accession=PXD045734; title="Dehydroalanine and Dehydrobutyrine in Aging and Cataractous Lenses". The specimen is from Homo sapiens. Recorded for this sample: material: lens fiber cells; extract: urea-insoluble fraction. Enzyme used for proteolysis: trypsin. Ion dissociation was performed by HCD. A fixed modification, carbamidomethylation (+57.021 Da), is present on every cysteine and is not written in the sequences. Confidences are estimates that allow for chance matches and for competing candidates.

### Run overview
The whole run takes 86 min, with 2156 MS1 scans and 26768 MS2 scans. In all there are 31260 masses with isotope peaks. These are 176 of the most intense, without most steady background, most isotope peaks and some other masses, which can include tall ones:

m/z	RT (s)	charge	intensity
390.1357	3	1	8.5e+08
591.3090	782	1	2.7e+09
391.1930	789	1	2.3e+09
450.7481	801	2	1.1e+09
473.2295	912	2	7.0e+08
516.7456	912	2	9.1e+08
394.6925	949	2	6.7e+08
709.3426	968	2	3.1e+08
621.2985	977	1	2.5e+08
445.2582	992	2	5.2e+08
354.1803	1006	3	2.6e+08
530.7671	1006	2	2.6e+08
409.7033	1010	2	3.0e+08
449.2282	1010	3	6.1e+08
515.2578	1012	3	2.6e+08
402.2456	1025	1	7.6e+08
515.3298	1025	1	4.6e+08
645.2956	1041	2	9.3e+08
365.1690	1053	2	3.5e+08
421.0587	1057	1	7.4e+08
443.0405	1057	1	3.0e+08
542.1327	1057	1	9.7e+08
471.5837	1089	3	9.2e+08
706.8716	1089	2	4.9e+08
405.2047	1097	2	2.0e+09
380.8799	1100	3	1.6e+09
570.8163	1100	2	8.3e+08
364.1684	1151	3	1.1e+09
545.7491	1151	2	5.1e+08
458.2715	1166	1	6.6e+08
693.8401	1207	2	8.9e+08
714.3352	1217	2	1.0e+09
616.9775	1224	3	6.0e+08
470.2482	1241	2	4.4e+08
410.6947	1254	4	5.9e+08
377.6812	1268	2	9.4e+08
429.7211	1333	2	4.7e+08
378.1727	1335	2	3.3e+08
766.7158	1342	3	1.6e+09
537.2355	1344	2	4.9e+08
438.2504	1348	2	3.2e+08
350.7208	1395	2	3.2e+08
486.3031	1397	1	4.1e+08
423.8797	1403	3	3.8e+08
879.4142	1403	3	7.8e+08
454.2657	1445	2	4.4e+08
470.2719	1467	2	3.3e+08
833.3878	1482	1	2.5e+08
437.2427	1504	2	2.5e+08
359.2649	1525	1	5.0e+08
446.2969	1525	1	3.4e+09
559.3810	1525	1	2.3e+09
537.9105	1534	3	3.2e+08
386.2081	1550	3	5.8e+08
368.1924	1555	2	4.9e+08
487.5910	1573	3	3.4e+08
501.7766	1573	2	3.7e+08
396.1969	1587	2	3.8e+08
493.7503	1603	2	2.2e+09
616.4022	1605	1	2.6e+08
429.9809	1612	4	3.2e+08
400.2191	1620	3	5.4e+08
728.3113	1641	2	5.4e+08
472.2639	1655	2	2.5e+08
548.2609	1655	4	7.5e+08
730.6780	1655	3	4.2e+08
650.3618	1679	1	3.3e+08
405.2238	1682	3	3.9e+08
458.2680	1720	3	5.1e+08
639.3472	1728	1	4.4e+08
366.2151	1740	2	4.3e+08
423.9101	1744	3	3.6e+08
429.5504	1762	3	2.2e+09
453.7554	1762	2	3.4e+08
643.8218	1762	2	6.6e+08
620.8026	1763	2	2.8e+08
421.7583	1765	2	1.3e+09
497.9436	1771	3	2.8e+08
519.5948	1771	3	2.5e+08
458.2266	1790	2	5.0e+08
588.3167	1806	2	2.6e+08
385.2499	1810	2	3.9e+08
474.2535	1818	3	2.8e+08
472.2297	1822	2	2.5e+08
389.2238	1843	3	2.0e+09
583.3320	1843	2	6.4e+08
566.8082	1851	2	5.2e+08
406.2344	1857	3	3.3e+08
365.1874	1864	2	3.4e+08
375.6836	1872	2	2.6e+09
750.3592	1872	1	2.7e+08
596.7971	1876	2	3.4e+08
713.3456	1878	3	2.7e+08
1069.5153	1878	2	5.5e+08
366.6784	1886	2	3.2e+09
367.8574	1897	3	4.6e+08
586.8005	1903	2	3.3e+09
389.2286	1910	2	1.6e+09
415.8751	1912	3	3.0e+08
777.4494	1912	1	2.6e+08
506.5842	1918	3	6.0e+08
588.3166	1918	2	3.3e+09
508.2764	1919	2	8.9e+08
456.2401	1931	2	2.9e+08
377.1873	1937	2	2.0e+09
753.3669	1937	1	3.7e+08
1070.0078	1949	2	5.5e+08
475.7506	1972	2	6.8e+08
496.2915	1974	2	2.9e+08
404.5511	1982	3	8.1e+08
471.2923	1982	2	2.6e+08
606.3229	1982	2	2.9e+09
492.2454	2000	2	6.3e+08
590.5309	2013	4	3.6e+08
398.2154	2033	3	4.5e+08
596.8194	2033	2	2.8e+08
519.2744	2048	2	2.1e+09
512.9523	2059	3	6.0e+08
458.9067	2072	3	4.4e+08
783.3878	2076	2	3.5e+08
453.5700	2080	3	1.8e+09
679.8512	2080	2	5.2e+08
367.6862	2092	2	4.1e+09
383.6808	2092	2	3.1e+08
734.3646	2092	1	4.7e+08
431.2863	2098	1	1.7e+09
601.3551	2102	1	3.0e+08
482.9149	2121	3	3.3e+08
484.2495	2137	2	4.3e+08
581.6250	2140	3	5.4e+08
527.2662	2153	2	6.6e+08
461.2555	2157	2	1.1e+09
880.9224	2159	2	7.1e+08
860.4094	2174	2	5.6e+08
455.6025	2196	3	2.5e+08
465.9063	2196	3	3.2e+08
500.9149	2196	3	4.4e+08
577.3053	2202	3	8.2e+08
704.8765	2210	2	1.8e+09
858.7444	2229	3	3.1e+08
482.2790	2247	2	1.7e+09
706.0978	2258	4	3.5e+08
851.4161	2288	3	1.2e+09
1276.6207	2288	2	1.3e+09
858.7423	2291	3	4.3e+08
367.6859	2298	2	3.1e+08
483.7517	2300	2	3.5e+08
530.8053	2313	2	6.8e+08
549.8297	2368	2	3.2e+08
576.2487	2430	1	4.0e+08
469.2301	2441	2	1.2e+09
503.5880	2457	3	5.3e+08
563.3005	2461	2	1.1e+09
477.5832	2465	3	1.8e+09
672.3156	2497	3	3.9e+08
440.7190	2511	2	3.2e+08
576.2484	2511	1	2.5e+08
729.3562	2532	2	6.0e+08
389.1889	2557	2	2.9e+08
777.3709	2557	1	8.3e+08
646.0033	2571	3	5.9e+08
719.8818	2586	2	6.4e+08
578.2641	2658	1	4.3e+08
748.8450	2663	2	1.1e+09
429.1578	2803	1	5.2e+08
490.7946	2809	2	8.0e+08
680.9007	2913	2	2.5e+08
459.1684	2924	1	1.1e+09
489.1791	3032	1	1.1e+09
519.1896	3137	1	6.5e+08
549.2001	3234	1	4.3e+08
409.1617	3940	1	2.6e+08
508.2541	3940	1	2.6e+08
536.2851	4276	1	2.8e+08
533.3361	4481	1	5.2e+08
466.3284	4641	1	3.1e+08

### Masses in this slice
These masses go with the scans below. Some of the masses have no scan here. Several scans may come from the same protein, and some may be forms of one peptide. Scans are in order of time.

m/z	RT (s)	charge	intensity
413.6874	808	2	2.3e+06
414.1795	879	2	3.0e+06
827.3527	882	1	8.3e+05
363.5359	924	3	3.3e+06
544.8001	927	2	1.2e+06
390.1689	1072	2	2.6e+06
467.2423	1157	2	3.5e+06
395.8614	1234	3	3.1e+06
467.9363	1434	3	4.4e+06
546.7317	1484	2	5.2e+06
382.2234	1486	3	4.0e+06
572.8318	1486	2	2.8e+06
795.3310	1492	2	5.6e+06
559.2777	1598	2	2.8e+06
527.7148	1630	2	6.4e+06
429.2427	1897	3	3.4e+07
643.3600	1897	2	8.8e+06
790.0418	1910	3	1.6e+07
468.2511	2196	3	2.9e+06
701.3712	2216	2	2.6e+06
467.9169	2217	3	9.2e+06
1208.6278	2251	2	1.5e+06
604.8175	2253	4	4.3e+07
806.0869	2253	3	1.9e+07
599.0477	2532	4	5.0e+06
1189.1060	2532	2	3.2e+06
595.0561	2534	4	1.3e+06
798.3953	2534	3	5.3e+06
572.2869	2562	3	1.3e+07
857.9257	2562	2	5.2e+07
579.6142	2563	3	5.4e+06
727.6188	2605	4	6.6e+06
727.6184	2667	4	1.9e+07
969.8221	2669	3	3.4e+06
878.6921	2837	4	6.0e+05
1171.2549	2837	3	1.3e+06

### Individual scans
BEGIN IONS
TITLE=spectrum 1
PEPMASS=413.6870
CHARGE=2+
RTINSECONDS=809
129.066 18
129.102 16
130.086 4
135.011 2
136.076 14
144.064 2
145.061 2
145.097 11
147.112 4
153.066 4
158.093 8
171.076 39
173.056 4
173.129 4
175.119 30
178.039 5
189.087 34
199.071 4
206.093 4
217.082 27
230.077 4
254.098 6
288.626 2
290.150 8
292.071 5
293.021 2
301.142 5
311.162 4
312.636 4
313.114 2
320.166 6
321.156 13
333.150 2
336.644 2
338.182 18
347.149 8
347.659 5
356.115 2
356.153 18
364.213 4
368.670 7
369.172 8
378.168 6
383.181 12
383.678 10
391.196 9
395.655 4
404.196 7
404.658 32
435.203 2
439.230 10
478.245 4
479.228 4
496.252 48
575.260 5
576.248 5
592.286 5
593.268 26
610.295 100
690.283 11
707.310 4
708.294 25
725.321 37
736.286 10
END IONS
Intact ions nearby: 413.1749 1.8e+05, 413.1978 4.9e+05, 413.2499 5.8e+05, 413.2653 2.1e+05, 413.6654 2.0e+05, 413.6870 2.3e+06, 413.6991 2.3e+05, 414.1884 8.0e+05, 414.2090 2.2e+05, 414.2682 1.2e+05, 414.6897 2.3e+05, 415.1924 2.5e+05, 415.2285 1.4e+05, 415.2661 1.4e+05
Candidates, best first:
- TDNGTYR (confidence 99%)
From: Cell adhesion molecule 2 (CADM2, Q8N3J6) (or a close relative)
Assignments: 136.076: Imm-Y, 158.093: y1-NH3, 175.119: y1, 189.087: a2, 199.071: b2-H2O, 217.082: b2, 230.077: int(DN), 313.114: b3-H2O, 321.156: y2-NH3, 338.182: y2, 439.230: y3, 478.245: y4-H2O, 479.228: y4-NH3, 496.252: y4, 592.286: y5-H2O, 593.268: y5-NH3, 610.295: y5, 707.310: y6-H2O, 708.294: y6-NH3, 725.321: y6

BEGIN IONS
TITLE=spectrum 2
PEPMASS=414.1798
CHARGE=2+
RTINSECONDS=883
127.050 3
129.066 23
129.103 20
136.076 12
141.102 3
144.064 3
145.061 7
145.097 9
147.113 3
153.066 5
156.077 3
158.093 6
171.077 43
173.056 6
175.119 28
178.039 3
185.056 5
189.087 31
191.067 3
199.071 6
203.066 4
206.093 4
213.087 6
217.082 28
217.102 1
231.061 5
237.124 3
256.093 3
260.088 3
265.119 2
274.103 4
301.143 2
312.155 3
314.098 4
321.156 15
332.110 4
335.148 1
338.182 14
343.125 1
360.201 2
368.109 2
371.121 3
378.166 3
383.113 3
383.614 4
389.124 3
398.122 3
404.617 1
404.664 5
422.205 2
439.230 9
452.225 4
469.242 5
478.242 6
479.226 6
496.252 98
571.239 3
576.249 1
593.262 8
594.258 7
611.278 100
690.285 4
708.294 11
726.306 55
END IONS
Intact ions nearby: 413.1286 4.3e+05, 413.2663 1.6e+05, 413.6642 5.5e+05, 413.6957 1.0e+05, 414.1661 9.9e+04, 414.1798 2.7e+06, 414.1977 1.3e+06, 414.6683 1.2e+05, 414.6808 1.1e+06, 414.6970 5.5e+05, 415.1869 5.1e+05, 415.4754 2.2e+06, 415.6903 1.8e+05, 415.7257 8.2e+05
Relative to scan 1, the neutral mass is about 0.99 Da heavier. Shared peaks include scan 1's b2, y1, y2, y3 and y4. Moved by the same mass: scan 1's y5 to 611.278, y6 to 726.306.
Candidates, best first:
- TDN(deam)GTYR (confidence 99%)
From: Cell adhesion molecule 2 (CADM2, Q8N3J6) (or a close relative)
Assignments: 136.076: Imm-Y, 145.061: int(N(deam)G-CO), 158.093: y1-NH3, 173.056: int(N(deam)G), 175.119: y1, 189.087: a2, 199.071: b2-H2O, 203.066: int(DN(deam)-CO), 217.082: b2, 231.061: int(DN(deam)), 237.124: int(TY-CO), 256.093: int(N(deam)GT-H2O), 265.119: int(TY), 274.103: int(N(deam)GT), 314.098: b3-H2O, 321.156: y2-NH3, 332.110: b3, 338.182: y2, 371.121: b4-H2O, 422.205: y3-NH3, 439.230: y3, 478.242: y4-H2O, 479.226: y4-NH3, 496.252: y4, 593.262: y5-H2O, 594.258: y5-NH3, 611.278: y5, 708.294: y6-H2O, 726.306: y6

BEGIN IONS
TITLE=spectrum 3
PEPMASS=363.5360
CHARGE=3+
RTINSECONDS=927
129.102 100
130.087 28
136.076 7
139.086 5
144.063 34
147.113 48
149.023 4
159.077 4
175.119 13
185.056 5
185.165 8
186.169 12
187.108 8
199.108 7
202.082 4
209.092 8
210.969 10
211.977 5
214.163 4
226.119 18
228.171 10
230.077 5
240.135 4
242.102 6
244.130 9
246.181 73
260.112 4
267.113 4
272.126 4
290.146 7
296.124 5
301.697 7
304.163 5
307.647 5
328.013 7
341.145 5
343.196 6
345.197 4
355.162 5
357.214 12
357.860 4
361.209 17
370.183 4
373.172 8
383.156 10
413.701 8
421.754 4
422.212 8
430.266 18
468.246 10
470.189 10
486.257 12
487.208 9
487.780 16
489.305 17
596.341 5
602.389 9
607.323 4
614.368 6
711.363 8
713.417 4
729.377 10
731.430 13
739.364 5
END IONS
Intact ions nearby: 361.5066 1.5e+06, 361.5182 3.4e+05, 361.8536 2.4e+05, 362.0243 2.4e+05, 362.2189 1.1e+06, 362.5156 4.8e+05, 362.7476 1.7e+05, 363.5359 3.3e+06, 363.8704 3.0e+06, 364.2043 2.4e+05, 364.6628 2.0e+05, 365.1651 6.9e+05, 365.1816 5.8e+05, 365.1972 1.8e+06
Candidates, best first:
- NDKEIKDVK (confidence 99%)
From: Cell adhesion molecule 2 (CADM2, Q8N3J6)
Assignments: 129.102: y1-H2O, 130.087: y1-NH3, 147.113: y1, 202.082: a2, 228.171: y2-H2O, 230.077: b2, 244.130: int(DK), 246.181: y2, 301.697: y5²⁺, 341.145: b3-NH3, 343.196: y3-H2O, 355.162: int(DKE-H2O), 357.214: y6-H2O²⁺, 357.860: parent-NH3³⁺, 361.209: y3, 373.172: int(DKE), 413.701: b7-NH3²⁺, 421.754: y7-NH3²⁺, 422.212: b7²⁺, 430.266: y7²⁺, 470.189: b4-NH3, 486.257: int(DKEI), 487.780: y8²⁺, 489.305: y4, 602.389: y5, 711.363: b6-NH3, 713.417: y6-H2O, 731.430: y6

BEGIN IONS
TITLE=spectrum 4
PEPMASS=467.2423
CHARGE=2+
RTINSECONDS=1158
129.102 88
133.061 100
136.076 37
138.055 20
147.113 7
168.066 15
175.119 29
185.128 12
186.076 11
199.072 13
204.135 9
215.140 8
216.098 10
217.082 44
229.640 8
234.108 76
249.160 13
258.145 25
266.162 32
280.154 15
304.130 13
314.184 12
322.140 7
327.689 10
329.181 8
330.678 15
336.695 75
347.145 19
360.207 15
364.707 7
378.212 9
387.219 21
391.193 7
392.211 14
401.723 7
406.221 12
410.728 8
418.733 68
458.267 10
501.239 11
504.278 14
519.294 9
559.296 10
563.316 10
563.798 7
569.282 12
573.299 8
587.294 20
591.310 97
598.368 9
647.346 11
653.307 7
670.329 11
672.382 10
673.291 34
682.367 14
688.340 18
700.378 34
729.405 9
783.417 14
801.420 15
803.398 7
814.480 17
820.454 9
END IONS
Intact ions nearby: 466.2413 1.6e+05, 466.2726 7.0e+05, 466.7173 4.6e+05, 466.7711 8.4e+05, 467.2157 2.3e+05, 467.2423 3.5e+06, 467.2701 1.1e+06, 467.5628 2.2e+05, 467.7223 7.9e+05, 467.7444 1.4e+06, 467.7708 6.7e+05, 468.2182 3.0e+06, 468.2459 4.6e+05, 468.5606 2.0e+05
Candidates, best first:
- HKGTYLTN (confidence 95%)
From: Cell adhesion molecule 2 (CADM2, Q8N3J6)
Assignments: 133.061: y1, 136.076: Imm-Y, 216.098: y2-H2O, 217.082: y2-NH3, 234.108: y2, 266.162: b2, 304.130: int(GTY-H2O), 322.140: int(GTY), 329.181: y3-H2O, 392.211: b7-H2O²⁺, 406.221: b4-H2O, 559.296: a5, 569.282: b5-H2O, 587.294: b5, 672.382: a6, 682.367: b6-H2O, 700.378: b6, 783.417: b7-H2O, 801.420: b7

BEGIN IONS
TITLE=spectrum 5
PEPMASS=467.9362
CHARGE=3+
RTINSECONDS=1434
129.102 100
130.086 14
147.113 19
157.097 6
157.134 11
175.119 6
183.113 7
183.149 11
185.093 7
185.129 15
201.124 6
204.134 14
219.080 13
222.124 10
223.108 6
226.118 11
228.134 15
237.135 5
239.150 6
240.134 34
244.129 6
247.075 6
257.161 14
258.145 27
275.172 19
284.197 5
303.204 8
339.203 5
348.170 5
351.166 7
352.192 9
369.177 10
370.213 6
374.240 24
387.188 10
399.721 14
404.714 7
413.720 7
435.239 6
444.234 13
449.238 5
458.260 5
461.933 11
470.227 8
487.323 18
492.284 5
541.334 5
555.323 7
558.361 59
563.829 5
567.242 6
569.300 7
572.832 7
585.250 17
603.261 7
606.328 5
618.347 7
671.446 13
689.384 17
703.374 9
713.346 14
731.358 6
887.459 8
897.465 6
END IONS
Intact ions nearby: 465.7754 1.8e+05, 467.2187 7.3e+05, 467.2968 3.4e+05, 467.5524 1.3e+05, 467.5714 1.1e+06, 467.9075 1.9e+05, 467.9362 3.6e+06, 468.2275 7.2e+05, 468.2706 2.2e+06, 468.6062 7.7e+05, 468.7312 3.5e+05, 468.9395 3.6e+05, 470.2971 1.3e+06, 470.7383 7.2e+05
Candidates, best first:
- EKETDKIAIVQK (confidence 99%)
From: Single-pass membrane and coiled-coil domain-containing protein 3 (SMCO3, A2RU48)
Assignments: 129.102: y1-H2O, 130.086: y1-NH3, 147.113: y1, 157.134: int(IA-CO), 185.093: b3-H2O²⁺, 185.129: int(IA), 228.134: int(VQ), 240.134: b2-H2O, 244.129: int(DK), 257.161: y2-H2O, 258.145: b2, 275.172: y2, 284.197: int(AIV), 369.177: b3-H2O, 374.240: y3, 387.188: b3, 413.720: b7-H2O²⁺, 449.238: b8-H2O²⁺, 458.260: int(TDKI), 461.933: parent-H2O³⁺, 470.227: b4-H2O, 487.323: y4, 541.334: y5-NH3, 558.361: y5, 563.829: y10-H2O²⁺, 572.832: y10²⁺, 585.250: b5-H2O, 603.261: b5, 671.446: y6, 713.346: b6-H2O, 731.358: b6, 897.465: b8-H2O

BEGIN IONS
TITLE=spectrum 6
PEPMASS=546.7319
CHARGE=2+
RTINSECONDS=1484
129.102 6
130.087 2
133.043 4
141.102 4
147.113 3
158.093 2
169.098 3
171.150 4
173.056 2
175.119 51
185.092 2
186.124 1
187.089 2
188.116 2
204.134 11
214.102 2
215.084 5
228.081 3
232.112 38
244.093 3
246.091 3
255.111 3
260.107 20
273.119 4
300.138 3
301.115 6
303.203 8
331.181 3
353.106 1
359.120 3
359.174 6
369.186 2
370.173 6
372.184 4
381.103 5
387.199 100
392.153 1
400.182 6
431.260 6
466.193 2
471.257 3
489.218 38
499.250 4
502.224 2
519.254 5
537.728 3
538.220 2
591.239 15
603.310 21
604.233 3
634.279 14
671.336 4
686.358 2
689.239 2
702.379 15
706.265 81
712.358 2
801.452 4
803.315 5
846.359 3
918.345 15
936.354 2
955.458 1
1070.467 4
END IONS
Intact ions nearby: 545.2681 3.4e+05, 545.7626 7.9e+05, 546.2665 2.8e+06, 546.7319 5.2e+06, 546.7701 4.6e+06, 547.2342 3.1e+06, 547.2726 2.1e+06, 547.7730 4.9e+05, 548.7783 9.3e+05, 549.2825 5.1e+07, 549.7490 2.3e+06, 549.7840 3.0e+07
Candidates, best first:
- DGGELPDPDR plus a sodium ion in place of a proton (+21.982 Da), site not determined (confidence 90%)
From: Cell adhesion molecule 2 (CADM2, Q8N3J6)
Assignments: 158.093: y1-NH3, 173.056: b2, 175.119: y1, 273.119: y2-NH3, 353.106: a4, 369.186: y3-H2O, 370.173: y3-NH3, 381.103: b4, 387.199: y3, 489.218: y9²⁺, 502.224: y4, 537.728: parent-H2O²⁺, 538.220: parent-NH3²⁺, 591.239: b6, 706.265: b7, 712.358: y6, 803.315: b8, 846.359: y7-NH3, 918.345: b9

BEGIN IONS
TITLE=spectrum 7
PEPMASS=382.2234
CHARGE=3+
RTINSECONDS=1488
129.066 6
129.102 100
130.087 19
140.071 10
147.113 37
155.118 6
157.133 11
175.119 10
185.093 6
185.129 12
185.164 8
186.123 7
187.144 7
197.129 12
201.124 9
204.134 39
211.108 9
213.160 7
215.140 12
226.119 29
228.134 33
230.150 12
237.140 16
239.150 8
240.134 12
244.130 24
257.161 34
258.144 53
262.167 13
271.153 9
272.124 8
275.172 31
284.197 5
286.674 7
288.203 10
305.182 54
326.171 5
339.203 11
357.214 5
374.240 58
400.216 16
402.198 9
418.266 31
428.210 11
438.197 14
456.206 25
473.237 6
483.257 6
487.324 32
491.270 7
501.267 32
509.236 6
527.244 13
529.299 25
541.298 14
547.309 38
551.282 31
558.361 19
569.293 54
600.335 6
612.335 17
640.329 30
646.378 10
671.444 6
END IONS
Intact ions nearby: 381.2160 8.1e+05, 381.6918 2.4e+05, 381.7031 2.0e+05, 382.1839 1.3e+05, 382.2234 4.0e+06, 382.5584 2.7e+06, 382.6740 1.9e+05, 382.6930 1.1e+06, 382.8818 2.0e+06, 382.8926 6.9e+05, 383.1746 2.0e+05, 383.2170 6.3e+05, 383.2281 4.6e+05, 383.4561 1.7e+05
Compared with scan 5, this peptide measures about 257.14 Da lighter. Recurring here: scan 5's y1, y2, y3, y4, y5 and y6.
Candidates, best first:
- ETDKIAIVQK (confidence 99%)
From: Single-pass membrane and coiled-coil domain-containing protein 3 (SMCO3, A2RU48)
Assignments: 129.102: y1-H2O, 130.087: y1-NH3, 147.113: y1, 257.161: y2-H2O, 258.144: y2-NH3, 275.172: y2, 284.197: int(AIV), 357.214: y3-NH3, 374.240: y3, 456.206: b4-H2O, 487.324: y4, 491.270: b9-NH3²⁺, 558.361: y5, 569.293: b5-H2O, 640.329: b6-H2O, 671.444: y6

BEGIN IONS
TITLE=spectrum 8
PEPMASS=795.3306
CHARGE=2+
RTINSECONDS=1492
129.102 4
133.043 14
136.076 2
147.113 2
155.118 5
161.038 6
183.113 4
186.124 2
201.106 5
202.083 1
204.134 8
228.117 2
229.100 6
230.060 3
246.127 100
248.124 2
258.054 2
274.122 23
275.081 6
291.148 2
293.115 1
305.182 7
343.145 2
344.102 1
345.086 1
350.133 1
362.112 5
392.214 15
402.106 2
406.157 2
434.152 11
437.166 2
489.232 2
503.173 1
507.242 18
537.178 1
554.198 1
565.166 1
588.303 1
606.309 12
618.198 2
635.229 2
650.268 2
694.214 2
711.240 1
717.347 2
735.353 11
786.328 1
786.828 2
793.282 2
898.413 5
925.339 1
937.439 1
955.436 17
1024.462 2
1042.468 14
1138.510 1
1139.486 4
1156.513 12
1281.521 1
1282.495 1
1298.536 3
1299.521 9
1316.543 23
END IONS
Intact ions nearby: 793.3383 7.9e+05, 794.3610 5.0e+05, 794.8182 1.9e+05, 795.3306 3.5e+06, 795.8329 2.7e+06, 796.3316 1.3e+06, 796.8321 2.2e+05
Candidates, best first:
- CICNSGYEVDSTGK (confidence 99%)
From: Fibrillin-1 (FBN1, P35555)
Assignments: 129.102: y1-H2O, 133.043: a1, 136.076: Imm-Y, 147.113: y1, 186.124: y2-H2O, 202.083: int(NS), 204.134: y2, 246.127: a2, 274.122: b2, 275.081: int(CN), 293.115: int(YE), 305.182: y3, 344.102: int(CNS-H2O), 350.133: int(GYE), 362.112: int(CNS), 392.214: y4, 406.157: a3, 434.152: b3, 437.166: int(SGYE), 489.232: y5-H2O, 507.242: y5, 588.303: y6-H2O, 606.309: y6, 618.198: b5-NH3, 635.229: b5, 717.347: y7-H2O, 735.353: y7, 786.328: parent-H2O²⁺, 786.828: parent-H2O²⁺ 13C, 898.413: y8, 955.436: y9, 1024.462: y10-H2O, 1042.468: y10, 1138.510: y11-H2O, 1139.486: y11-NH3, 1156.513: y11, 1298.536: y12-H2O, 1299.521: y12-NH3, 1316.543: y12

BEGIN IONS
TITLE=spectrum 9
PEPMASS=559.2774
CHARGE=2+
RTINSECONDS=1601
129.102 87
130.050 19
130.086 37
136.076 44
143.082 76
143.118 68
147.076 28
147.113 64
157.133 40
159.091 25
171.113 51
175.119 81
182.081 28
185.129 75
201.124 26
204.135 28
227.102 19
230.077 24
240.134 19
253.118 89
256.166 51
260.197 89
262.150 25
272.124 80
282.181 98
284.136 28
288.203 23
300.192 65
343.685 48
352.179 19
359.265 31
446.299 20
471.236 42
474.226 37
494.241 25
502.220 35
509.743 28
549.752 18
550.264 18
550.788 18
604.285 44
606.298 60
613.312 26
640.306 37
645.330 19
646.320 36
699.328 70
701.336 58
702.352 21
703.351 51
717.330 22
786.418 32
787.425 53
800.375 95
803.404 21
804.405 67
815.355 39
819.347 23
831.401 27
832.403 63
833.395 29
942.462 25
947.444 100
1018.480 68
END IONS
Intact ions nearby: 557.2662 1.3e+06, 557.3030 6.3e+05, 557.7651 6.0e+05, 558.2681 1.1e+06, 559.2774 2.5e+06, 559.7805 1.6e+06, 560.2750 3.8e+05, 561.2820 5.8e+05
Candidates, best first:
- VAFTGSTEVGK with a sodium ion in place of a proton (+21.982 Da) (unlocalised) (confidence 90%)
From: Aldehyde dehydrogenase 1A1 (ALDH1A1, P00352)
Assignments: 129.102: y1-H2O, 130.086: y1-NH3, 143.118: a2, 147.113: y1, 171.113: b2, 204.135: y2, 474.226: y9²⁺, 509.743: y10²⁺, 646.320: b7-H2O, 699.328: y7, 800.375: y8, 815.355: b8, 947.444: y9, 1018.480: y10

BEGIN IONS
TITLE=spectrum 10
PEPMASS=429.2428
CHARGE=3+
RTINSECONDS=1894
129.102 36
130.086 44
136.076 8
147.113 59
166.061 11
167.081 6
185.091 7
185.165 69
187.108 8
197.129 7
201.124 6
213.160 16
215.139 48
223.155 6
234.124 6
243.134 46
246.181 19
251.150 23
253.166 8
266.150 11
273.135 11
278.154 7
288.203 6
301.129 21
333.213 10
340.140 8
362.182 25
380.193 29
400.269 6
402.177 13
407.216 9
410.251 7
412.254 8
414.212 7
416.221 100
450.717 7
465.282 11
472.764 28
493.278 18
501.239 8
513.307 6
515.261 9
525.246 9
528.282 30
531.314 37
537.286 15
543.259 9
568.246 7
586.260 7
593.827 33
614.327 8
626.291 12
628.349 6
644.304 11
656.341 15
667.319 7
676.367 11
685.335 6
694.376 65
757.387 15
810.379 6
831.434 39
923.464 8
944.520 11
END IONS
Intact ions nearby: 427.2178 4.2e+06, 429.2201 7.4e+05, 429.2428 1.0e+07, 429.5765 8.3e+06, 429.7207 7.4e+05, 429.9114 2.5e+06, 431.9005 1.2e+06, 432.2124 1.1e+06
Candidates, best first:
- VLEIHYTPSVK (confidence 99%)
From: Cell adhesion molecule 2 (CADM2, Q8N3J6)
Assignments: 129.102: y1-H2O, 130.086: y1-NH3, 136.076: Imm-Y, 147.113: y1, 167.081: int(PS-H2O), 185.091: int(PS), 185.165: a2, 187.108: int(SV), 213.160: b2, 215.139: int(LE-CO), 223.155: int(IH-CO), 243.134: int(LE), 246.181: y2, 251.150: int(IH), 273.135: int(HY-CO), 301.129: int(HY), 333.213: y3, 362.182: int(EIH-H2O), 380.193: int(EIH), 402.177: int(HYT), 407.216: y7-H2O²⁺, 412.254: y4-H2O, 414.212: int(IHY), 416.221: y7²⁺, 472.764: y8²⁺, 493.278: int(LEIH), 513.307: y5-H2O, 515.261: int(IHYT), 528.282: y9-H2O²⁺, 531.314: y5, 537.286: y9²⁺, 543.259: int(EIHY), 593.827: y10²⁺, 676.367: y6-H2O, 694.376: y6, 831.434: y7, 944.520: y8

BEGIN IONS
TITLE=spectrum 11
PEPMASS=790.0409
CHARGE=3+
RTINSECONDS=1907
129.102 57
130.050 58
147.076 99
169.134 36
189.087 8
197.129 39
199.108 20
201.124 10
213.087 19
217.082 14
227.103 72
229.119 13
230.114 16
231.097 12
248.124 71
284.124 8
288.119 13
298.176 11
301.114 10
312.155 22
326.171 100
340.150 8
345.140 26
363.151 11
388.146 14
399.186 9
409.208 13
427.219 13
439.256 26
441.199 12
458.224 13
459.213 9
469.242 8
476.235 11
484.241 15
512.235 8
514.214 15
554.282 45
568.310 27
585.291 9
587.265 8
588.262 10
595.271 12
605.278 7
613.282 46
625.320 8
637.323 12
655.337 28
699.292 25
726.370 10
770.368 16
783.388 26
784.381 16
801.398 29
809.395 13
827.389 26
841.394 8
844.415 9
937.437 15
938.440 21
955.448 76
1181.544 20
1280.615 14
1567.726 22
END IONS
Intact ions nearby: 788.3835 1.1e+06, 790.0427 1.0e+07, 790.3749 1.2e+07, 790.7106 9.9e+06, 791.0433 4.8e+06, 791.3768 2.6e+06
Candidates, best first: no peptide assigned

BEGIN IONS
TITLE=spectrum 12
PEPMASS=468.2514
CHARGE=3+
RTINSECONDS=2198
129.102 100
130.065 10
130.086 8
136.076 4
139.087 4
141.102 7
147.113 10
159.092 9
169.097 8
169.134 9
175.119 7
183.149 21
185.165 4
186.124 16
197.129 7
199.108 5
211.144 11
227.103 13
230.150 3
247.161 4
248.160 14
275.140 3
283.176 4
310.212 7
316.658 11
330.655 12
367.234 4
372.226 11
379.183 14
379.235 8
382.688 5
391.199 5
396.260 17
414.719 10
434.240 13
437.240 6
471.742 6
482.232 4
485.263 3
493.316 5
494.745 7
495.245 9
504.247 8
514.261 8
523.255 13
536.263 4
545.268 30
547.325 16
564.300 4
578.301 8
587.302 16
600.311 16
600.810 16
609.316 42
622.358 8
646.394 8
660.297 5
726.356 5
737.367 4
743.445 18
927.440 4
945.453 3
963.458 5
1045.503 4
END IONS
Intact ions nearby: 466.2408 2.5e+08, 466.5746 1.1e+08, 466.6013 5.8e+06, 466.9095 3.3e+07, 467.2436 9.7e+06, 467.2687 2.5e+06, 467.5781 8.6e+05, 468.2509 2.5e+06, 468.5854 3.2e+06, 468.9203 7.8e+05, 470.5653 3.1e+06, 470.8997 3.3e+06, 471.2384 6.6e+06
Candidates, best first:
- GKPLPEPVLWTK with a calcium ion in place of two protons (+37.947 Da); the site is not settled (confidence 90%)
From: Cell adhesion molecule 2 (CADM2, Q8N3J6)
Assignments: 129.102: y1-H2O, 130.086: y1-NH3, 147.113: y1, 159.092: Imm-W, 169.097: b2-NH3, 169.134: int(PV-CO), 183.149: int(PL-CO), 186.124: b2, 197.129: int(PV), 211.144: int(PL), 230.150: y2-H2O, 247.161: b5²⁺, 248.160: y2, 283.176: b3, 310.212: int(PVL), 330.655: b6²⁺, 372.226: y6²⁺, 379.183: b7²⁺, 379.235: b4-NH3, 396.260: b4, 434.240: y3, 485.263: b9²⁺, 493.316: b5, 495.245: y8-H2O²⁺, 504.247: y8²⁺, 547.325: y4, 578.301: b10²⁺, 600.311: y10-H2O²⁺, 600.810: y10-H2O²⁺ 13C, 609.316: y10²⁺, 646.394: y5, 660.297: b6, 743.445: y6

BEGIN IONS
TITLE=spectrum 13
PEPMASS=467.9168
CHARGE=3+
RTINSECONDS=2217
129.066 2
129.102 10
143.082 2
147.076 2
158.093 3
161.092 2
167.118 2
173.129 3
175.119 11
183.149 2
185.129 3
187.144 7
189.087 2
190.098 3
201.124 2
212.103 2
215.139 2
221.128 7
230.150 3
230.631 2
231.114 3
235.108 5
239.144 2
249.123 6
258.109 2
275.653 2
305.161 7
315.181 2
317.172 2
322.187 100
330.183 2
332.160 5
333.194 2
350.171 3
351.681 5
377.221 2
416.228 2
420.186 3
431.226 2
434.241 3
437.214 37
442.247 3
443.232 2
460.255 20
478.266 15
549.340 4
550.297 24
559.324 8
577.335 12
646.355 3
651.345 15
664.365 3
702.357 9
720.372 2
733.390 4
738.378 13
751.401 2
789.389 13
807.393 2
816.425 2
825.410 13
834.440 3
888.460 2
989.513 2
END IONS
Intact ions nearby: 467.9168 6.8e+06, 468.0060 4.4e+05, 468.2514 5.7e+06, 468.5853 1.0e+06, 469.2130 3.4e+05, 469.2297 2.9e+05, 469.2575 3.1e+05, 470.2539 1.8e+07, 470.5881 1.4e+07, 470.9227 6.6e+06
Candidates, best first:
- KTFTVSSTLDFR (confidence 99%)
From: Cell adhesion molecule 2 (CADM2, Q8N3J6)
Assignments: 158.093: y1-NH3, 161.092: int(ST-CO), 173.129: int(TV-CO), 175.119: y1, 187.144: int(TL-CO), 189.087: int(ST), 201.124: int(TV), 215.139: int(TL), 221.128: int(TF-CO), 230.150: b2, 230.631: b4-H2O²⁺, 231.114: int(TF-H2O), 249.123: int(TF), 275.653: y4²⁺, 305.161: y2-NH3, 317.172: y5-H2O²⁺, 322.187: y2, 332.160: int(TFT-H2O), 350.171: int(TFT), 377.221: b3, 420.186: y3-NH3, 437.214: y3, 460.255: b4-H2O, 478.266: b4, 549.340: a5, 550.297: y4, 559.324: b5-H2O, 577.335: b5, 646.355: b6-H2O, 651.345: y5, 664.365: b6, 720.372: y6-H2O, 733.390: b7-H2O, 738.378: y6, 751.401: b7, 807.393: y7-H2O, 825.410: y7, 834.440: b8-H2O

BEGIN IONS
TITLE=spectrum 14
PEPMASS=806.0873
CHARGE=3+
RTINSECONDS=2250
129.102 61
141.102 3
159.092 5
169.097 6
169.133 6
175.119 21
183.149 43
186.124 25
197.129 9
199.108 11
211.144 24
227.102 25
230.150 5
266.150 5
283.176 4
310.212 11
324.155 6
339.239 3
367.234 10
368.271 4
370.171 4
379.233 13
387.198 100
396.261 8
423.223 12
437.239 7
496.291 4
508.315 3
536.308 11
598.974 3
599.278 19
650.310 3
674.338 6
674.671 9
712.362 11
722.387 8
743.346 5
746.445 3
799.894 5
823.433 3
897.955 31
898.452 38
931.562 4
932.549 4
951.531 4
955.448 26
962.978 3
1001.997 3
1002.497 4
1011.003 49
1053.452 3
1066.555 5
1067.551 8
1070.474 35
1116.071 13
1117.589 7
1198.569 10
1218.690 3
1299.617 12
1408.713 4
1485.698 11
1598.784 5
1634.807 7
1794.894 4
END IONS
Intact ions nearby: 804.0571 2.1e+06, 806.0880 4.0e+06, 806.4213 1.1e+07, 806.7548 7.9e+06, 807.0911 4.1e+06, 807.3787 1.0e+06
Compared with scan 12, this peptide measures about 1013.51 Da heavier. Shared peaks include scan 12's b2, b3 and b4. Shifted by that mass, divided by the ion's charge: that scan's y8²⁺ to 1011.003 (y18²⁺ here), y10²⁺ to 1116.071 (y20²⁺ here).
Candidates, best first:
- GKPLPEPVLWTKDGGELPDPDR (confidence 99%)
From: Cell adhesion molecule 2 (CADM2, Q8N3J6)
Assignments: 159.092: Imm-W, 169.097: b2-NH3, 169.133: int(PV-CO), 175.119: y1, 183.149: int(PL-CO), 186.124: b2, 197.129: int(PV), 199.108: int(PE-CO), 211.144: int(PL), 227.102: int(PE), 230.150: int(TK), 266.150: b3-NH3, 283.176: b3, 310.212: int(PVL), 324.155: int(PEP), 339.239: int(KPL), 370.171: y3-NH3, 379.233: b4-NH3, 387.198: y3, 396.261: b4, 423.223: int(PEPV), 437.239: int(PLPE), 496.291: int(PVLW), 536.308: int(PEPVL), 599.278: y5, 650.310: y12²⁺, 712.362: y6, 722.387: int(PEPVLW), 743.346: y13²⁺, 799.894: y14²⁺, 897.955: y16²⁺, 898.452: y16²⁺ 13C, 931.562: b9, 955.448: y9, 1001.997: y18-H2O²⁺, 1002.497: y18-NH3²⁺, 1011.003: y18²⁺, 1053.452: y10-NH3, 1067.551: y19²⁺, 1070.474: y10, 1116.071: y20²⁺, 1198.569: y11, 1218.690: b11, 1299.617: y12, 1485.698: y13, 1598.784: y14, 1794.894: y16

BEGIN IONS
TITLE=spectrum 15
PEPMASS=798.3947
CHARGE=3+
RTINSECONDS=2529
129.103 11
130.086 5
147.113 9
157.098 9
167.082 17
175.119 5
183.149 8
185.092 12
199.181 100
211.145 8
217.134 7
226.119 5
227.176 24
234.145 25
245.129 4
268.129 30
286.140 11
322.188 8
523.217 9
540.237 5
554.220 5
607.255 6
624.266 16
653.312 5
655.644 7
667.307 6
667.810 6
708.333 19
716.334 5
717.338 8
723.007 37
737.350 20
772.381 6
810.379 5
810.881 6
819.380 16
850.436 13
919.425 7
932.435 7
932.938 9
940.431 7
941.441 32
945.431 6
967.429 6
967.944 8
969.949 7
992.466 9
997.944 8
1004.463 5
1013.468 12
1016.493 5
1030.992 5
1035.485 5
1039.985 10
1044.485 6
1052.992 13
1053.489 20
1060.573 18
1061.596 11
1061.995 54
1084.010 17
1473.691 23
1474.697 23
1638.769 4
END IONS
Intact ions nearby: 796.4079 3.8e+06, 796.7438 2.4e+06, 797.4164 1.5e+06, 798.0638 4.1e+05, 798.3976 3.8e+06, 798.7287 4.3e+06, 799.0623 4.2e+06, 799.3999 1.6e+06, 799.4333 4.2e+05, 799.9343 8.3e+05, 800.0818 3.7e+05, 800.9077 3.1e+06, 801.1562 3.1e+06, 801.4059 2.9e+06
Candidates, best first:
- IIPSTPFPQEGQPLILTCESK + a calcium ion in place of two protons (+37.947 Da) (site open) (confidence 90%)
From: Cell adhesion molecule 2 (CADM2, Q8N3J6)
Assignments: 129.103: y1-H2O, 130.086: y1-NH3, 147.113: y1, 157.098: int(PS-CO), 167.082: int(PS-H2O), 183.149: int(IP-CO), 185.092: int(PS), 199.181: a2, 211.145: int(IP), 217.134: int(PF-CO), 226.119: int(PQ), 227.176: b2, 234.145: y2, 245.129: int(PF), 268.129: int(PST-H2O), 286.140: int(PST), 523.217: y4, 624.266: y5, 723.007: y19³⁺, 737.350: y6, 810.379: y14-H2O²⁺, 810.881: y14-H2O²⁺ 13C, 819.380: y14²⁺, 850.436: y7, 932.435: y16-H2O²⁺, 932.938: y16-H2O²⁺ 13C, 941.441: y16²⁺, 1035.485: y18²⁺, 1060.573: y9, 1084.010: y19²⁺

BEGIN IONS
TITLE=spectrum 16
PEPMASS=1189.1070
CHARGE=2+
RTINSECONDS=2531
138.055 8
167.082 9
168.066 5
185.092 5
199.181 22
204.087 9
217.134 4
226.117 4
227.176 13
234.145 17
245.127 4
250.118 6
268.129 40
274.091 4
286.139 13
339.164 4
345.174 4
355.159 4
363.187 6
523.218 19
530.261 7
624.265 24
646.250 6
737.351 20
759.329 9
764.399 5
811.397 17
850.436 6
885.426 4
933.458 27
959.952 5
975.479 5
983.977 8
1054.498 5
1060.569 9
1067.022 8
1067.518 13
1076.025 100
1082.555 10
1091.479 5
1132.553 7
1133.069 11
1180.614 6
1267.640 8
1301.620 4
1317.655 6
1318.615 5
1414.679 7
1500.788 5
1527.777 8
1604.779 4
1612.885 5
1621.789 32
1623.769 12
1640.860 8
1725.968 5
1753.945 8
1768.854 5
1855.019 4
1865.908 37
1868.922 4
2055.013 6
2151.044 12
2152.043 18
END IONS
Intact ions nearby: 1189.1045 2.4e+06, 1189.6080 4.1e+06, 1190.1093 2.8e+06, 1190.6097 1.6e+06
Compared with scan 15, this peptide measures about 15.96 Da lighter. Recurring here: that scan's b2, y2, y4, y5, y6, y7 and y9. Moved by the same mass, divided by the ion's charge: scan 15's y14²⁺ to 811.397, y16²⁺ to 933.458, y19²⁺ to 1076.025.
Candidates, best first:
- IIPSTPFPQEGQPLILTCESK plus a sodium ion in place of a proton (+21.982 Da), site not determined (confidence 90%)
From: Cell adhesion molecule 2 (CADM2, Q8N3J6)
Assignments: 167.082: int(PS-H2O), 185.092: int(PS), 199.181: a2, 217.134: int(PF-CO), 226.117: int(PQ), 227.176: b2, 234.145: y2, 245.127: int(PF), 268.129: int(PST-H2O), 286.139: int(PST), 345.174: y3-H2O, 363.187: y3, 523.218: y4, 530.261: int(PSTPF), 624.265: y5, 737.351: y6, 811.397: y14²⁺, 850.436: y7, 933.458: y16²⁺, 975.479: y17-NH3²⁺, 983.977: y17²⁺, 1060.569: y9, 1067.022: y19-H2O²⁺, 1067.518: y19-NH3²⁺, 1076.025: y19²⁺, 1132.553: b10, 1317.655: b12, 1527.777: b14, 1621.789: y14, 1640.860: b15, 1753.945: b16, 1768.854: y15, 1865.908: y16, 2151.044: y19, 2152.043: y19 13C

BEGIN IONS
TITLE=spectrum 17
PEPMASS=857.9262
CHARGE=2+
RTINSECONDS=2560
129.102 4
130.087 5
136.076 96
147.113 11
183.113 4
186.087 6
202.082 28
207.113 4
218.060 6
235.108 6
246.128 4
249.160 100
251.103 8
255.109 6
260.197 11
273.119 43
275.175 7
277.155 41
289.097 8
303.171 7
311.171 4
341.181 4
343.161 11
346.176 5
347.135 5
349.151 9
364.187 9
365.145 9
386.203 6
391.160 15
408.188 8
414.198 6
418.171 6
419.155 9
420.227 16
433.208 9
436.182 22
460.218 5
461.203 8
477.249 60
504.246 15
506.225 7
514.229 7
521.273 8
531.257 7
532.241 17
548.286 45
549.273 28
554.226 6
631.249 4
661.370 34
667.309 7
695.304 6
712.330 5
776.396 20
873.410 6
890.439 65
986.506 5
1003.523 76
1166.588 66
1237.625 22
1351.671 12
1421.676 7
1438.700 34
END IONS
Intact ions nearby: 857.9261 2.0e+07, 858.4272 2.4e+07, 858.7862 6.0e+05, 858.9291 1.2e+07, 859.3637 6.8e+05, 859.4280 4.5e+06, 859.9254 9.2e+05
Candidates, best first:
- LYSNAYLNDLAGCIK (confidence 99%)
From: Aldehyde dehydrogenase 1A1 (ALDH1A1, P00352)
Assignments: 129.102: y1-H2O, 130.087: y1-NH3, 136.076: Imm-Y, 147.113: y1, 186.087: int(NA), 202.082: int(SN), 207.113: int(AY-CO), 218.060: int(GC), 235.108: int(AY), 249.160: a2, 251.103: int(YS), 255.109: int(SNA-H2O), 260.197: y2, 273.119: int(SNA), 277.155: b2, 289.097: int(AGC), 343.161: int(LND), 346.176: b3-H2O, 347.135: int(YSN-H2O), 349.151: int(NAY), 364.187: b3, 365.145: int(YSN), 414.198: int(NDLA), 420.227: y3, 436.182: int(YSNA), 460.218: b4-H2O, 461.203: b4-NH3, 477.249: y4, 506.225: int(YLND), 531.257: b5-H2O, 532.241: b5-NH3, 548.286: y5, 661.370: y6, 695.304: b6-NH3, 712.330: b6, 776.396: y7, 873.410: y8-NH3, 890.439: y8, 986.506: y9-NH3, 1003.523: y9, 1166.588: y10, 1237.625: y11, 1351.671: y12, 1421.676: y13-NH3, 1438.700: y13

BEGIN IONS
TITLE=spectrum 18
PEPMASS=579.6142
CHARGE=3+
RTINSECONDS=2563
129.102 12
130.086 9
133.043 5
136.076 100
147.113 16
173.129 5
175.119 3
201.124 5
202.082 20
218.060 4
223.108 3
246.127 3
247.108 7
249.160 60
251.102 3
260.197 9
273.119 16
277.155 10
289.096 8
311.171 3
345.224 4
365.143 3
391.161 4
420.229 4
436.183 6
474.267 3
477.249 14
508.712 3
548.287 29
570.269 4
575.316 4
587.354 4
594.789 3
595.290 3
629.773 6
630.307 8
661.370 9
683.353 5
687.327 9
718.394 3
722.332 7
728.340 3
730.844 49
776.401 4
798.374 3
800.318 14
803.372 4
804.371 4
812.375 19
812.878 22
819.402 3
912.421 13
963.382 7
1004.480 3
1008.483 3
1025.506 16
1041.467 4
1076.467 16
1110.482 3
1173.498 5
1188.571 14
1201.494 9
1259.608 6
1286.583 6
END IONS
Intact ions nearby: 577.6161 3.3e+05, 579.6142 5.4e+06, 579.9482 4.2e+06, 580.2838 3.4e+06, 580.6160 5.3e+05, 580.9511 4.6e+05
Relative to scan 17, the neutral mass is about 21.98 Da heavier. Recurring here: scan 17's b2, y1, y2, y3, y4, y5 and y6. Moved by the same mass: scan 17's y7 to 798.374, y8 to 912.421, y9 to 1025.506, y10 to 1188.571, y11 to 1259.608.
Candidates, best first:
- LYSNAYLNDLAGCIK, carrying a sodium ion in place of a proton (+21.982 Da) at an undetermined site (confidence 90%)
From: Aldehyde dehydrogenase 1A1 (ALDH1A1, P00352)
Assignments: 129.102: y1-H2O, 130.086: y1-NH3, 133.043: Imm-C(cam), 136.076: Imm-Y, 147.113: y1, 202.082: int(SN), 218.060: int(GC), 223.108: int(YS-CO), 249.160: a2, 251.102: int(YS), 260.197: y2, 273.119: int(SNA), 277.155: b2, 289.096: int(AGC), 365.143: int(YSN), 420.229: y3, 436.183: int(YSNA), 477.249: y4, 548.287: y5, 594.789: y10²⁺, 595.290: y10²⁺ 13C, 630.307: y11²⁺, 661.370: y6, 687.327: y12²⁺, 722.332: y13-NH3²⁺, 730.844: y13²⁺, 798.374: y7, 803.372: y14-H2O²⁺, 812.375: y14²⁺, 812.878: y14²⁺ 13C, 912.421: y8, 1008.483: y9-NH3, 1025.506: y9, 1076.467: b9, 1188.571: y10, 1259.608: y11

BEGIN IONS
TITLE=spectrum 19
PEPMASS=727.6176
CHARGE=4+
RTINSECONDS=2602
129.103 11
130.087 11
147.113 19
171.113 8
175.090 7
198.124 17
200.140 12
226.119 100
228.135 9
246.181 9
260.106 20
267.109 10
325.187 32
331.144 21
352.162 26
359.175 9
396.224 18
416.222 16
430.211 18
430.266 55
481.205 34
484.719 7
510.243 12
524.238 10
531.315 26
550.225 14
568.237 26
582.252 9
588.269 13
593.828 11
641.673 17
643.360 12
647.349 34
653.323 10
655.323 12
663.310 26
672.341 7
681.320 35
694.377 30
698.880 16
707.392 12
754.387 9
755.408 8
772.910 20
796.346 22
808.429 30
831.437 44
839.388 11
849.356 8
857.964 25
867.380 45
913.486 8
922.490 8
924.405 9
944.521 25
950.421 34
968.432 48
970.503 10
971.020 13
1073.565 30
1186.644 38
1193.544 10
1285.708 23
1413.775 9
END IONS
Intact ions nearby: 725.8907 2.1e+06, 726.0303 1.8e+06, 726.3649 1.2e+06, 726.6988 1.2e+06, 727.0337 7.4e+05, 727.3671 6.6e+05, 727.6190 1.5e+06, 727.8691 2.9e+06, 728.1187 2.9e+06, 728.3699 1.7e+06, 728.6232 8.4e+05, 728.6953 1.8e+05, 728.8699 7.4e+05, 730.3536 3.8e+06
Against scan 10, the neutral mass is about 1621.73 Da heavier. Shared peaks include scan 10's y1, y2, y5, y6, y7, y7²⁺, y8 and y10²⁺.
Candidates, best first:
- VDHESLN(deam)ATPQVAMQVLEIHYTPSVK (confidence 99%)
From: Cell adhesion molecule 2 (CADM2, Q8N3J6)
Assignments: 129.103: y1-H2O, 130.087: y1-NH3, 147.113: y1, 171.113: int(VA), 198.124: int(PQ-CO), 200.140: int(QV-CO), 226.119: int(PQ), 228.135: int(QV), 246.181: y2, 260.106: int(MQ), 267.109: int(HE), 325.187: int(PQV), 331.144: int(AMQ), 352.162: b3, 359.175: int(MQV), 396.224: y10³⁺, 416.222: y7²⁺, 430.211: int(QVAM), 430.266: y4, 481.205: b4, 484.719: b9²⁺, 524.238: b10-H2O²⁺, 531.315: y5, 550.225: b5-H2O, 568.237: b5, 588.269: b11-H2O²⁺, 593.828: y10²⁺, 643.360: y11²⁺, 647.349: y17³⁺, 653.323: a6, 655.323: int(PQVAMQ), 663.310: b6-H2O, 681.320: b6, 694.377: y6, 698.880: y12-NH3²⁺, 707.392: y12²⁺, 772.910: y13²⁺, 796.346: b7, 808.429: y14²⁺, 831.437: y7, 839.388: a8, 857.964: y15²⁺, 867.380: b8, 913.486: y16-NH3²⁺, 944.521: y8, 950.421: b9-H2O, 968.432: b9, 1073.565: y9, 1186.644: y10, 1193.544: b11, 1285.708: y11, 1413.775: y12

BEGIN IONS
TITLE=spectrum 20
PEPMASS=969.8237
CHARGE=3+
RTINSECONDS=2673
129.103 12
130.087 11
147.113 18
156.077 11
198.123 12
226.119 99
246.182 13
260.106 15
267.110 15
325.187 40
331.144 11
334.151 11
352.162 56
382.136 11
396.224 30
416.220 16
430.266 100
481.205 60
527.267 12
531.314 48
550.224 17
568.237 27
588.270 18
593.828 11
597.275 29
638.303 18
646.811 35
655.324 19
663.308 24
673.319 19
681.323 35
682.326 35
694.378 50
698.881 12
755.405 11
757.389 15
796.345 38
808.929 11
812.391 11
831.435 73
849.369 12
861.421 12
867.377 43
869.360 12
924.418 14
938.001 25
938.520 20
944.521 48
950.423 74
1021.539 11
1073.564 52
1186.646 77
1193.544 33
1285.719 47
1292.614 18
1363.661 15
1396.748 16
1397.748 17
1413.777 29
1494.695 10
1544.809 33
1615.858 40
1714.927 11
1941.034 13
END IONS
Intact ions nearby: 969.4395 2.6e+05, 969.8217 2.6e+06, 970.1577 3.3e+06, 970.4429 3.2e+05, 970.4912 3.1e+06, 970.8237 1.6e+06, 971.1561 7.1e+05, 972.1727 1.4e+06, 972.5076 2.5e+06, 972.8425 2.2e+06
Same neutral mass as scan 19, in a different charge state. Recurring here: that scan's y7, y7²⁺, y8, y9, y10, y10²⁺, y11 and y12.
Candidates, best first:
- VDHESLN(deam)ATPQVAMQVLEIHYTPSVK (confidence 95%)
From: Cell adhesion molecule 2 (CADM2, Q8N3J6)
Assignments: 129.103: y1-H2O, 130.087: y1-NH3, 147.113: y1, 198.123: int(PQ-CO), 226.119: int(PQ), 246.182: y2, 260.106: int(MQ), 267.110: int(HE), 325.187: int(PQV), 331.144: int(AMQ), 334.151: b3-H2O, 352.162: b3, 382.136: int(DHE), 396.224: int(PQVA), 416.220: y7²⁺, 430.266: y4, 481.205: b4, 527.267: int(PQVAM), 531.314: y5, 550.224: b5-H2O, 568.237: b5, 588.270: b11-H2O²⁺, 593.828: y10²⁺, 597.275: b11²⁺, 638.303: b12-NH3²⁺, 646.811: b12²⁺, 655.324: int(PQVAMQ), 663.308: b6-H2O, 673.319: b13-H2O²⁺, 681.323: b6, 682.326: b13²⁺, 694.378: y6, 698.881: y12-NH3²⁺, 796.345: b7, 831.435: y7, 849.369: b8-H2O, 861.421: b16²⁺, 867.377: b8, 944.521: y8, 950.423: b9-H2O, 1073.564: y9, 1186.646: y10, 1193.544: b11, 1285.719: y11, 1292.614: b12, 1363.661: b13, 1396.748: y12-NH3, 1397.748: y12-NH3 13C, 1413.777: y12, 1494.695: b14, 1544.809: y13, 1615.858: y14, 1714.927: y15

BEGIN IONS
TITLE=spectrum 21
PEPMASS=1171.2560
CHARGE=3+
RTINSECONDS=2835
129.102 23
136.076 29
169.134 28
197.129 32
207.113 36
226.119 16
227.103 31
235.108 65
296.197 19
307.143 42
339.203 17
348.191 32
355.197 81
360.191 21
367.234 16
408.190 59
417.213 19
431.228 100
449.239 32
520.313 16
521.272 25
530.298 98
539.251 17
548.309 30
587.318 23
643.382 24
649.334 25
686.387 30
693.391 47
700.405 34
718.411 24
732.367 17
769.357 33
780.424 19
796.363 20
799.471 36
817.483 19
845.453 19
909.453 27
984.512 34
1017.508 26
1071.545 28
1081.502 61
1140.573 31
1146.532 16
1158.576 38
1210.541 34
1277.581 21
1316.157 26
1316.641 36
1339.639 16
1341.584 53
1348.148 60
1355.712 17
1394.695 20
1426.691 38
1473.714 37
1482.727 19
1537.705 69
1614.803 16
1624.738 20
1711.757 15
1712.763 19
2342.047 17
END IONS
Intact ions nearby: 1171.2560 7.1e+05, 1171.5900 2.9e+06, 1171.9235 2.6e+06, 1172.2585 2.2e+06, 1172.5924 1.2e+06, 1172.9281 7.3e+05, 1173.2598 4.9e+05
Candidates, best first:
- AYLTVLGVPEKPQISGFSSPVMEGDLM(ox)QLTCK (confidence 99%)
From: Cell adhesion molecule 2 (CADM2, Q8N3J6)
Assignments: 129.102: y1-H2O, 136.076: Imm-Y, 169.134: int(VP-CO), 197.129: int(VP), 207.113: a2, 226.119: int(PQ), 227.103: int(PE), 235.108: b2, 307.143: y2, 339.203: int(PQI), 348.191: b3, 355.197: int(PEK), 367.234: int(LGVP), 408.190: y3, 431.228: b4-H2O, 449.239: b4, 520.313: a5, 521.272: y4, 530.298: b5-H2O, 548.309: b5, 643.382: b6-H2O, 649.334: y5, 693.391: int(PEKPQI), 700.405: b7-H2O, 718.411: b7, 732.367: y6-CH4SO, 769.357: y13²⁺, 796.363: y6, 799.471: b8-H2O, 817.483: b8, 845.453: y7-CH4SO, 909.453: y7, 1017.508: y9-CH4SO, 1081.502: y9, 1210.541: y10, 1277.581: y11-CH4SO, 1339.639: y24-NH3²⁺, 1341.584: y11, 1348.148: y24²⁺, 1473.714: y27-H2O²⁺, 1482.727: y27²⁺, 1537.705: y13, 1624.738: y14, 1711.757: y15, 1712.763: y15 13C

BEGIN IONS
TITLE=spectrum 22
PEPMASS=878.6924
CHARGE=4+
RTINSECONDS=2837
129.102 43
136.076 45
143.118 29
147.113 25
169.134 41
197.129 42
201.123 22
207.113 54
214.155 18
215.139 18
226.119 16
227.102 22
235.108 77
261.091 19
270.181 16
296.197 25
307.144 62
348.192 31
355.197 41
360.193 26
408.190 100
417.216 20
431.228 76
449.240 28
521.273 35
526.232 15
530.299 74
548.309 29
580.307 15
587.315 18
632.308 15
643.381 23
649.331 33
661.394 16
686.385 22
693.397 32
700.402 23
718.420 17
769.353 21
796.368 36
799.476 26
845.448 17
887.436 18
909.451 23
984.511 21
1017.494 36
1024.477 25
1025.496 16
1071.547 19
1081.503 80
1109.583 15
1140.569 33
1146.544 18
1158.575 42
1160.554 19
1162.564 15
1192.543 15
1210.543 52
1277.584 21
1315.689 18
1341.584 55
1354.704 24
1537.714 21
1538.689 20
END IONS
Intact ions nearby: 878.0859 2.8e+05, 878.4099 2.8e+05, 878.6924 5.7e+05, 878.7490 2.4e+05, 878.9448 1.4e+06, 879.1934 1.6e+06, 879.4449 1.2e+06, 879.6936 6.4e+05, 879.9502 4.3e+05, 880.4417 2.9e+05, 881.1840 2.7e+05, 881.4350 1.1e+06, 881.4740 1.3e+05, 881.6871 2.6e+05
The same neutral mass as scan 21, at another charge and at about the same time. The peaks in common include scan 21's y5, y6, y7, y9, y10, y11, y13 and y13²⁺.
Candidates, best first:
- AYLTVLGVPEKPQISGFSSPVMEGDLM(ox)QLTCK (confidence 99%)
From: Cell adhesion molecule 2 (CADM2, Q8N3J6)
Assignments: 129.102: y1-H2O, 136.076: Imm-Y, 147.113: y1, 169.134: int(VP-CO), 197.129: int(VP), 201.123: int(TV), 207.113: a2, 215.139: int(LT), 226.119: int(PQ), 227.102: int(PE), 235.108: b2, 261.091: int(ME), 270.181: int(VLG), 307.144: y2, 348.192: b3, 355.197: int(PEK), 408.190: y3, 431.228: b4-H2O, 449.240: b4, 521.273: y4, 530.299: b5-H2O, 548.309: b5, 580.307: int(PEKPQ), 632.308: y5-NH3, 643.381: b6-H2O, 649.331: y5, 661.394: b6, 693.397: int(PEKPQI), 700.402: b7-H2O, 718.420: b7, 769.353: y13²⁺, 796.368: y6, 799.476: b8-H2O, 909.451: y7, 1024.477: y8, 1081.503: y9, 1146.544: y10-CH4SO, 1192.543: y10-H2O, 1210.543: y10, 1277.584: y11-CH4SO, 1341.584: y11, 1537.714: y13

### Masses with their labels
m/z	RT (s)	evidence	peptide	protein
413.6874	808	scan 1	TDNGTYR	CADM2 (or a close relative)
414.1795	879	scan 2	TDN(deam)GTYR	CADM2 (or a close relative)
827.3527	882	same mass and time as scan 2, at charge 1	TDN(deam)GTYR	CADM2 (or a close relative)
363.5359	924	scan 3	NDKEIKDVK	CADM2
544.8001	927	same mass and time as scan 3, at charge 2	NDKEIKDVK	CADM2
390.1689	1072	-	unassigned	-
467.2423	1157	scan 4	HKGTYLTN	CADM2
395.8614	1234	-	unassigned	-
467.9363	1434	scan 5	EKETDKIAIVQK	SMCO3
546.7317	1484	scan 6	DGGELPDPDR plus a sodium ion in place of a proton (+21.982 Da), site not determined	CADM2
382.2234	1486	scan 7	ETDKIAIVQK	SMCO3
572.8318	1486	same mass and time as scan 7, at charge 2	ETDKIAIVQK	SMCO3
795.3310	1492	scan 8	CICNSGYEVDSTGK	FBN1
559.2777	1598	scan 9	VAFTGSTEVGK + a sodium ion in place of a proton (+21.982 Da) (site open)	ALDH1A1
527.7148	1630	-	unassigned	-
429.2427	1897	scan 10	VLEIHYTPSVK	CADM2
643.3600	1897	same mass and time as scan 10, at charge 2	VLEIHYTPSVK	CADM2
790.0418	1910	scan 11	unassigned	-
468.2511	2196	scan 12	GKPLPEPVLWTK with a calcium ion in place of two protons (+37.947 Da) (unlocalised)	CADM2
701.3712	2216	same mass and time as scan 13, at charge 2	KTFTVSSTLDFR	CADM2
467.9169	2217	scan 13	KTFTVSSTLDFR	CADM2
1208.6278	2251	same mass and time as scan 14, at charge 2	GKPLPEPVLWTKDGGELPDPDR	CADM2
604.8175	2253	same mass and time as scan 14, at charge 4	GKPLPEPVLWTKDGGELPDPDR	CADM2
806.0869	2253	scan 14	GKPLPEPVLWTKDGGELPDPDR	CADM2
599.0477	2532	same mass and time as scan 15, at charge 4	IIPSTPFPQEGQPLILTCESK, carrying a calcium ion in place of two protons (+37.947 Da) at an undetermined site	CADM2
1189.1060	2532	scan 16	IIPSTPFPQEGQPLILTCESK and a sodium ion in place of a proton (+21.982 Da), position not fixed by the fragments	CADM2
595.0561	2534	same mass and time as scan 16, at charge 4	IIPSTPFPQEGQPLILTCESK with a sodium ion in place of a proton (+21.982 Da) (unlocalised)	CADM2
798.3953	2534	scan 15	IIPSTPFPQEGQPLILTCESK with a calcium ion in place of two protons (+37.947 Da); the site is not settled	CADM2
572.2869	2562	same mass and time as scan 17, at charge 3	LYSNAYLNDLAGCIK	ALDH1A1
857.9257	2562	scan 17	LYSNAYLNDLAGCIK	ALDH1A1
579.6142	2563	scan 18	LYSNAYLNDLAGCIK and a sodium ion in place of a proton (+21.982 Da), position not fixed by the fragments	ALDH1A1
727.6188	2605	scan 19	VDHESLN(deam)ATPQVAMQVLEIHYTPSVK	CADM2
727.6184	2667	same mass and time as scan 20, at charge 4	VDHESLN(deam)ATPQVAMQVLEIHYTPSVK	CADM2
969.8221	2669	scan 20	VDHESLN(deam)ATPQVAMQVLEIHYTPSVK	CADM2
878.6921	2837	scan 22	AYLTVLGVPEKPQISGFSSPVMEGDLM(ox)QLTCK	CADM2
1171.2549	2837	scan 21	AYLTVLGVPEKPQISGFSSPVMEGDLM(ox)QLTCK	CADM2

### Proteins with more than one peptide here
- Scans 1, 2, 3, 4, 6, 10, 12, 13, 14, 15, 16, 19, 20, 21 and 22: 11 peptides of Cell adhesion molecule 2 (CADM2, Q8N3J6). These scans cover residues 116-147, 162-170, 180-191, 205-273, 289-295 and 395-402 of its 435 residues. 1 of the peptides could also come from a close relative.
- Scans 5 and 7: 2 peptides of Single-pass membrane and coiled-coil domain-containing protein 3 (SMCO3, A2RU48). These scans cover residues 104-115 of its 225 residues.
- Scans 9, 17 and 18: 2 peptides of Aldehyde dehydrogenase 1A1 (ALDH1A1, P00352). These scans cover residues 114-128 and 242-252 of its 501 residues.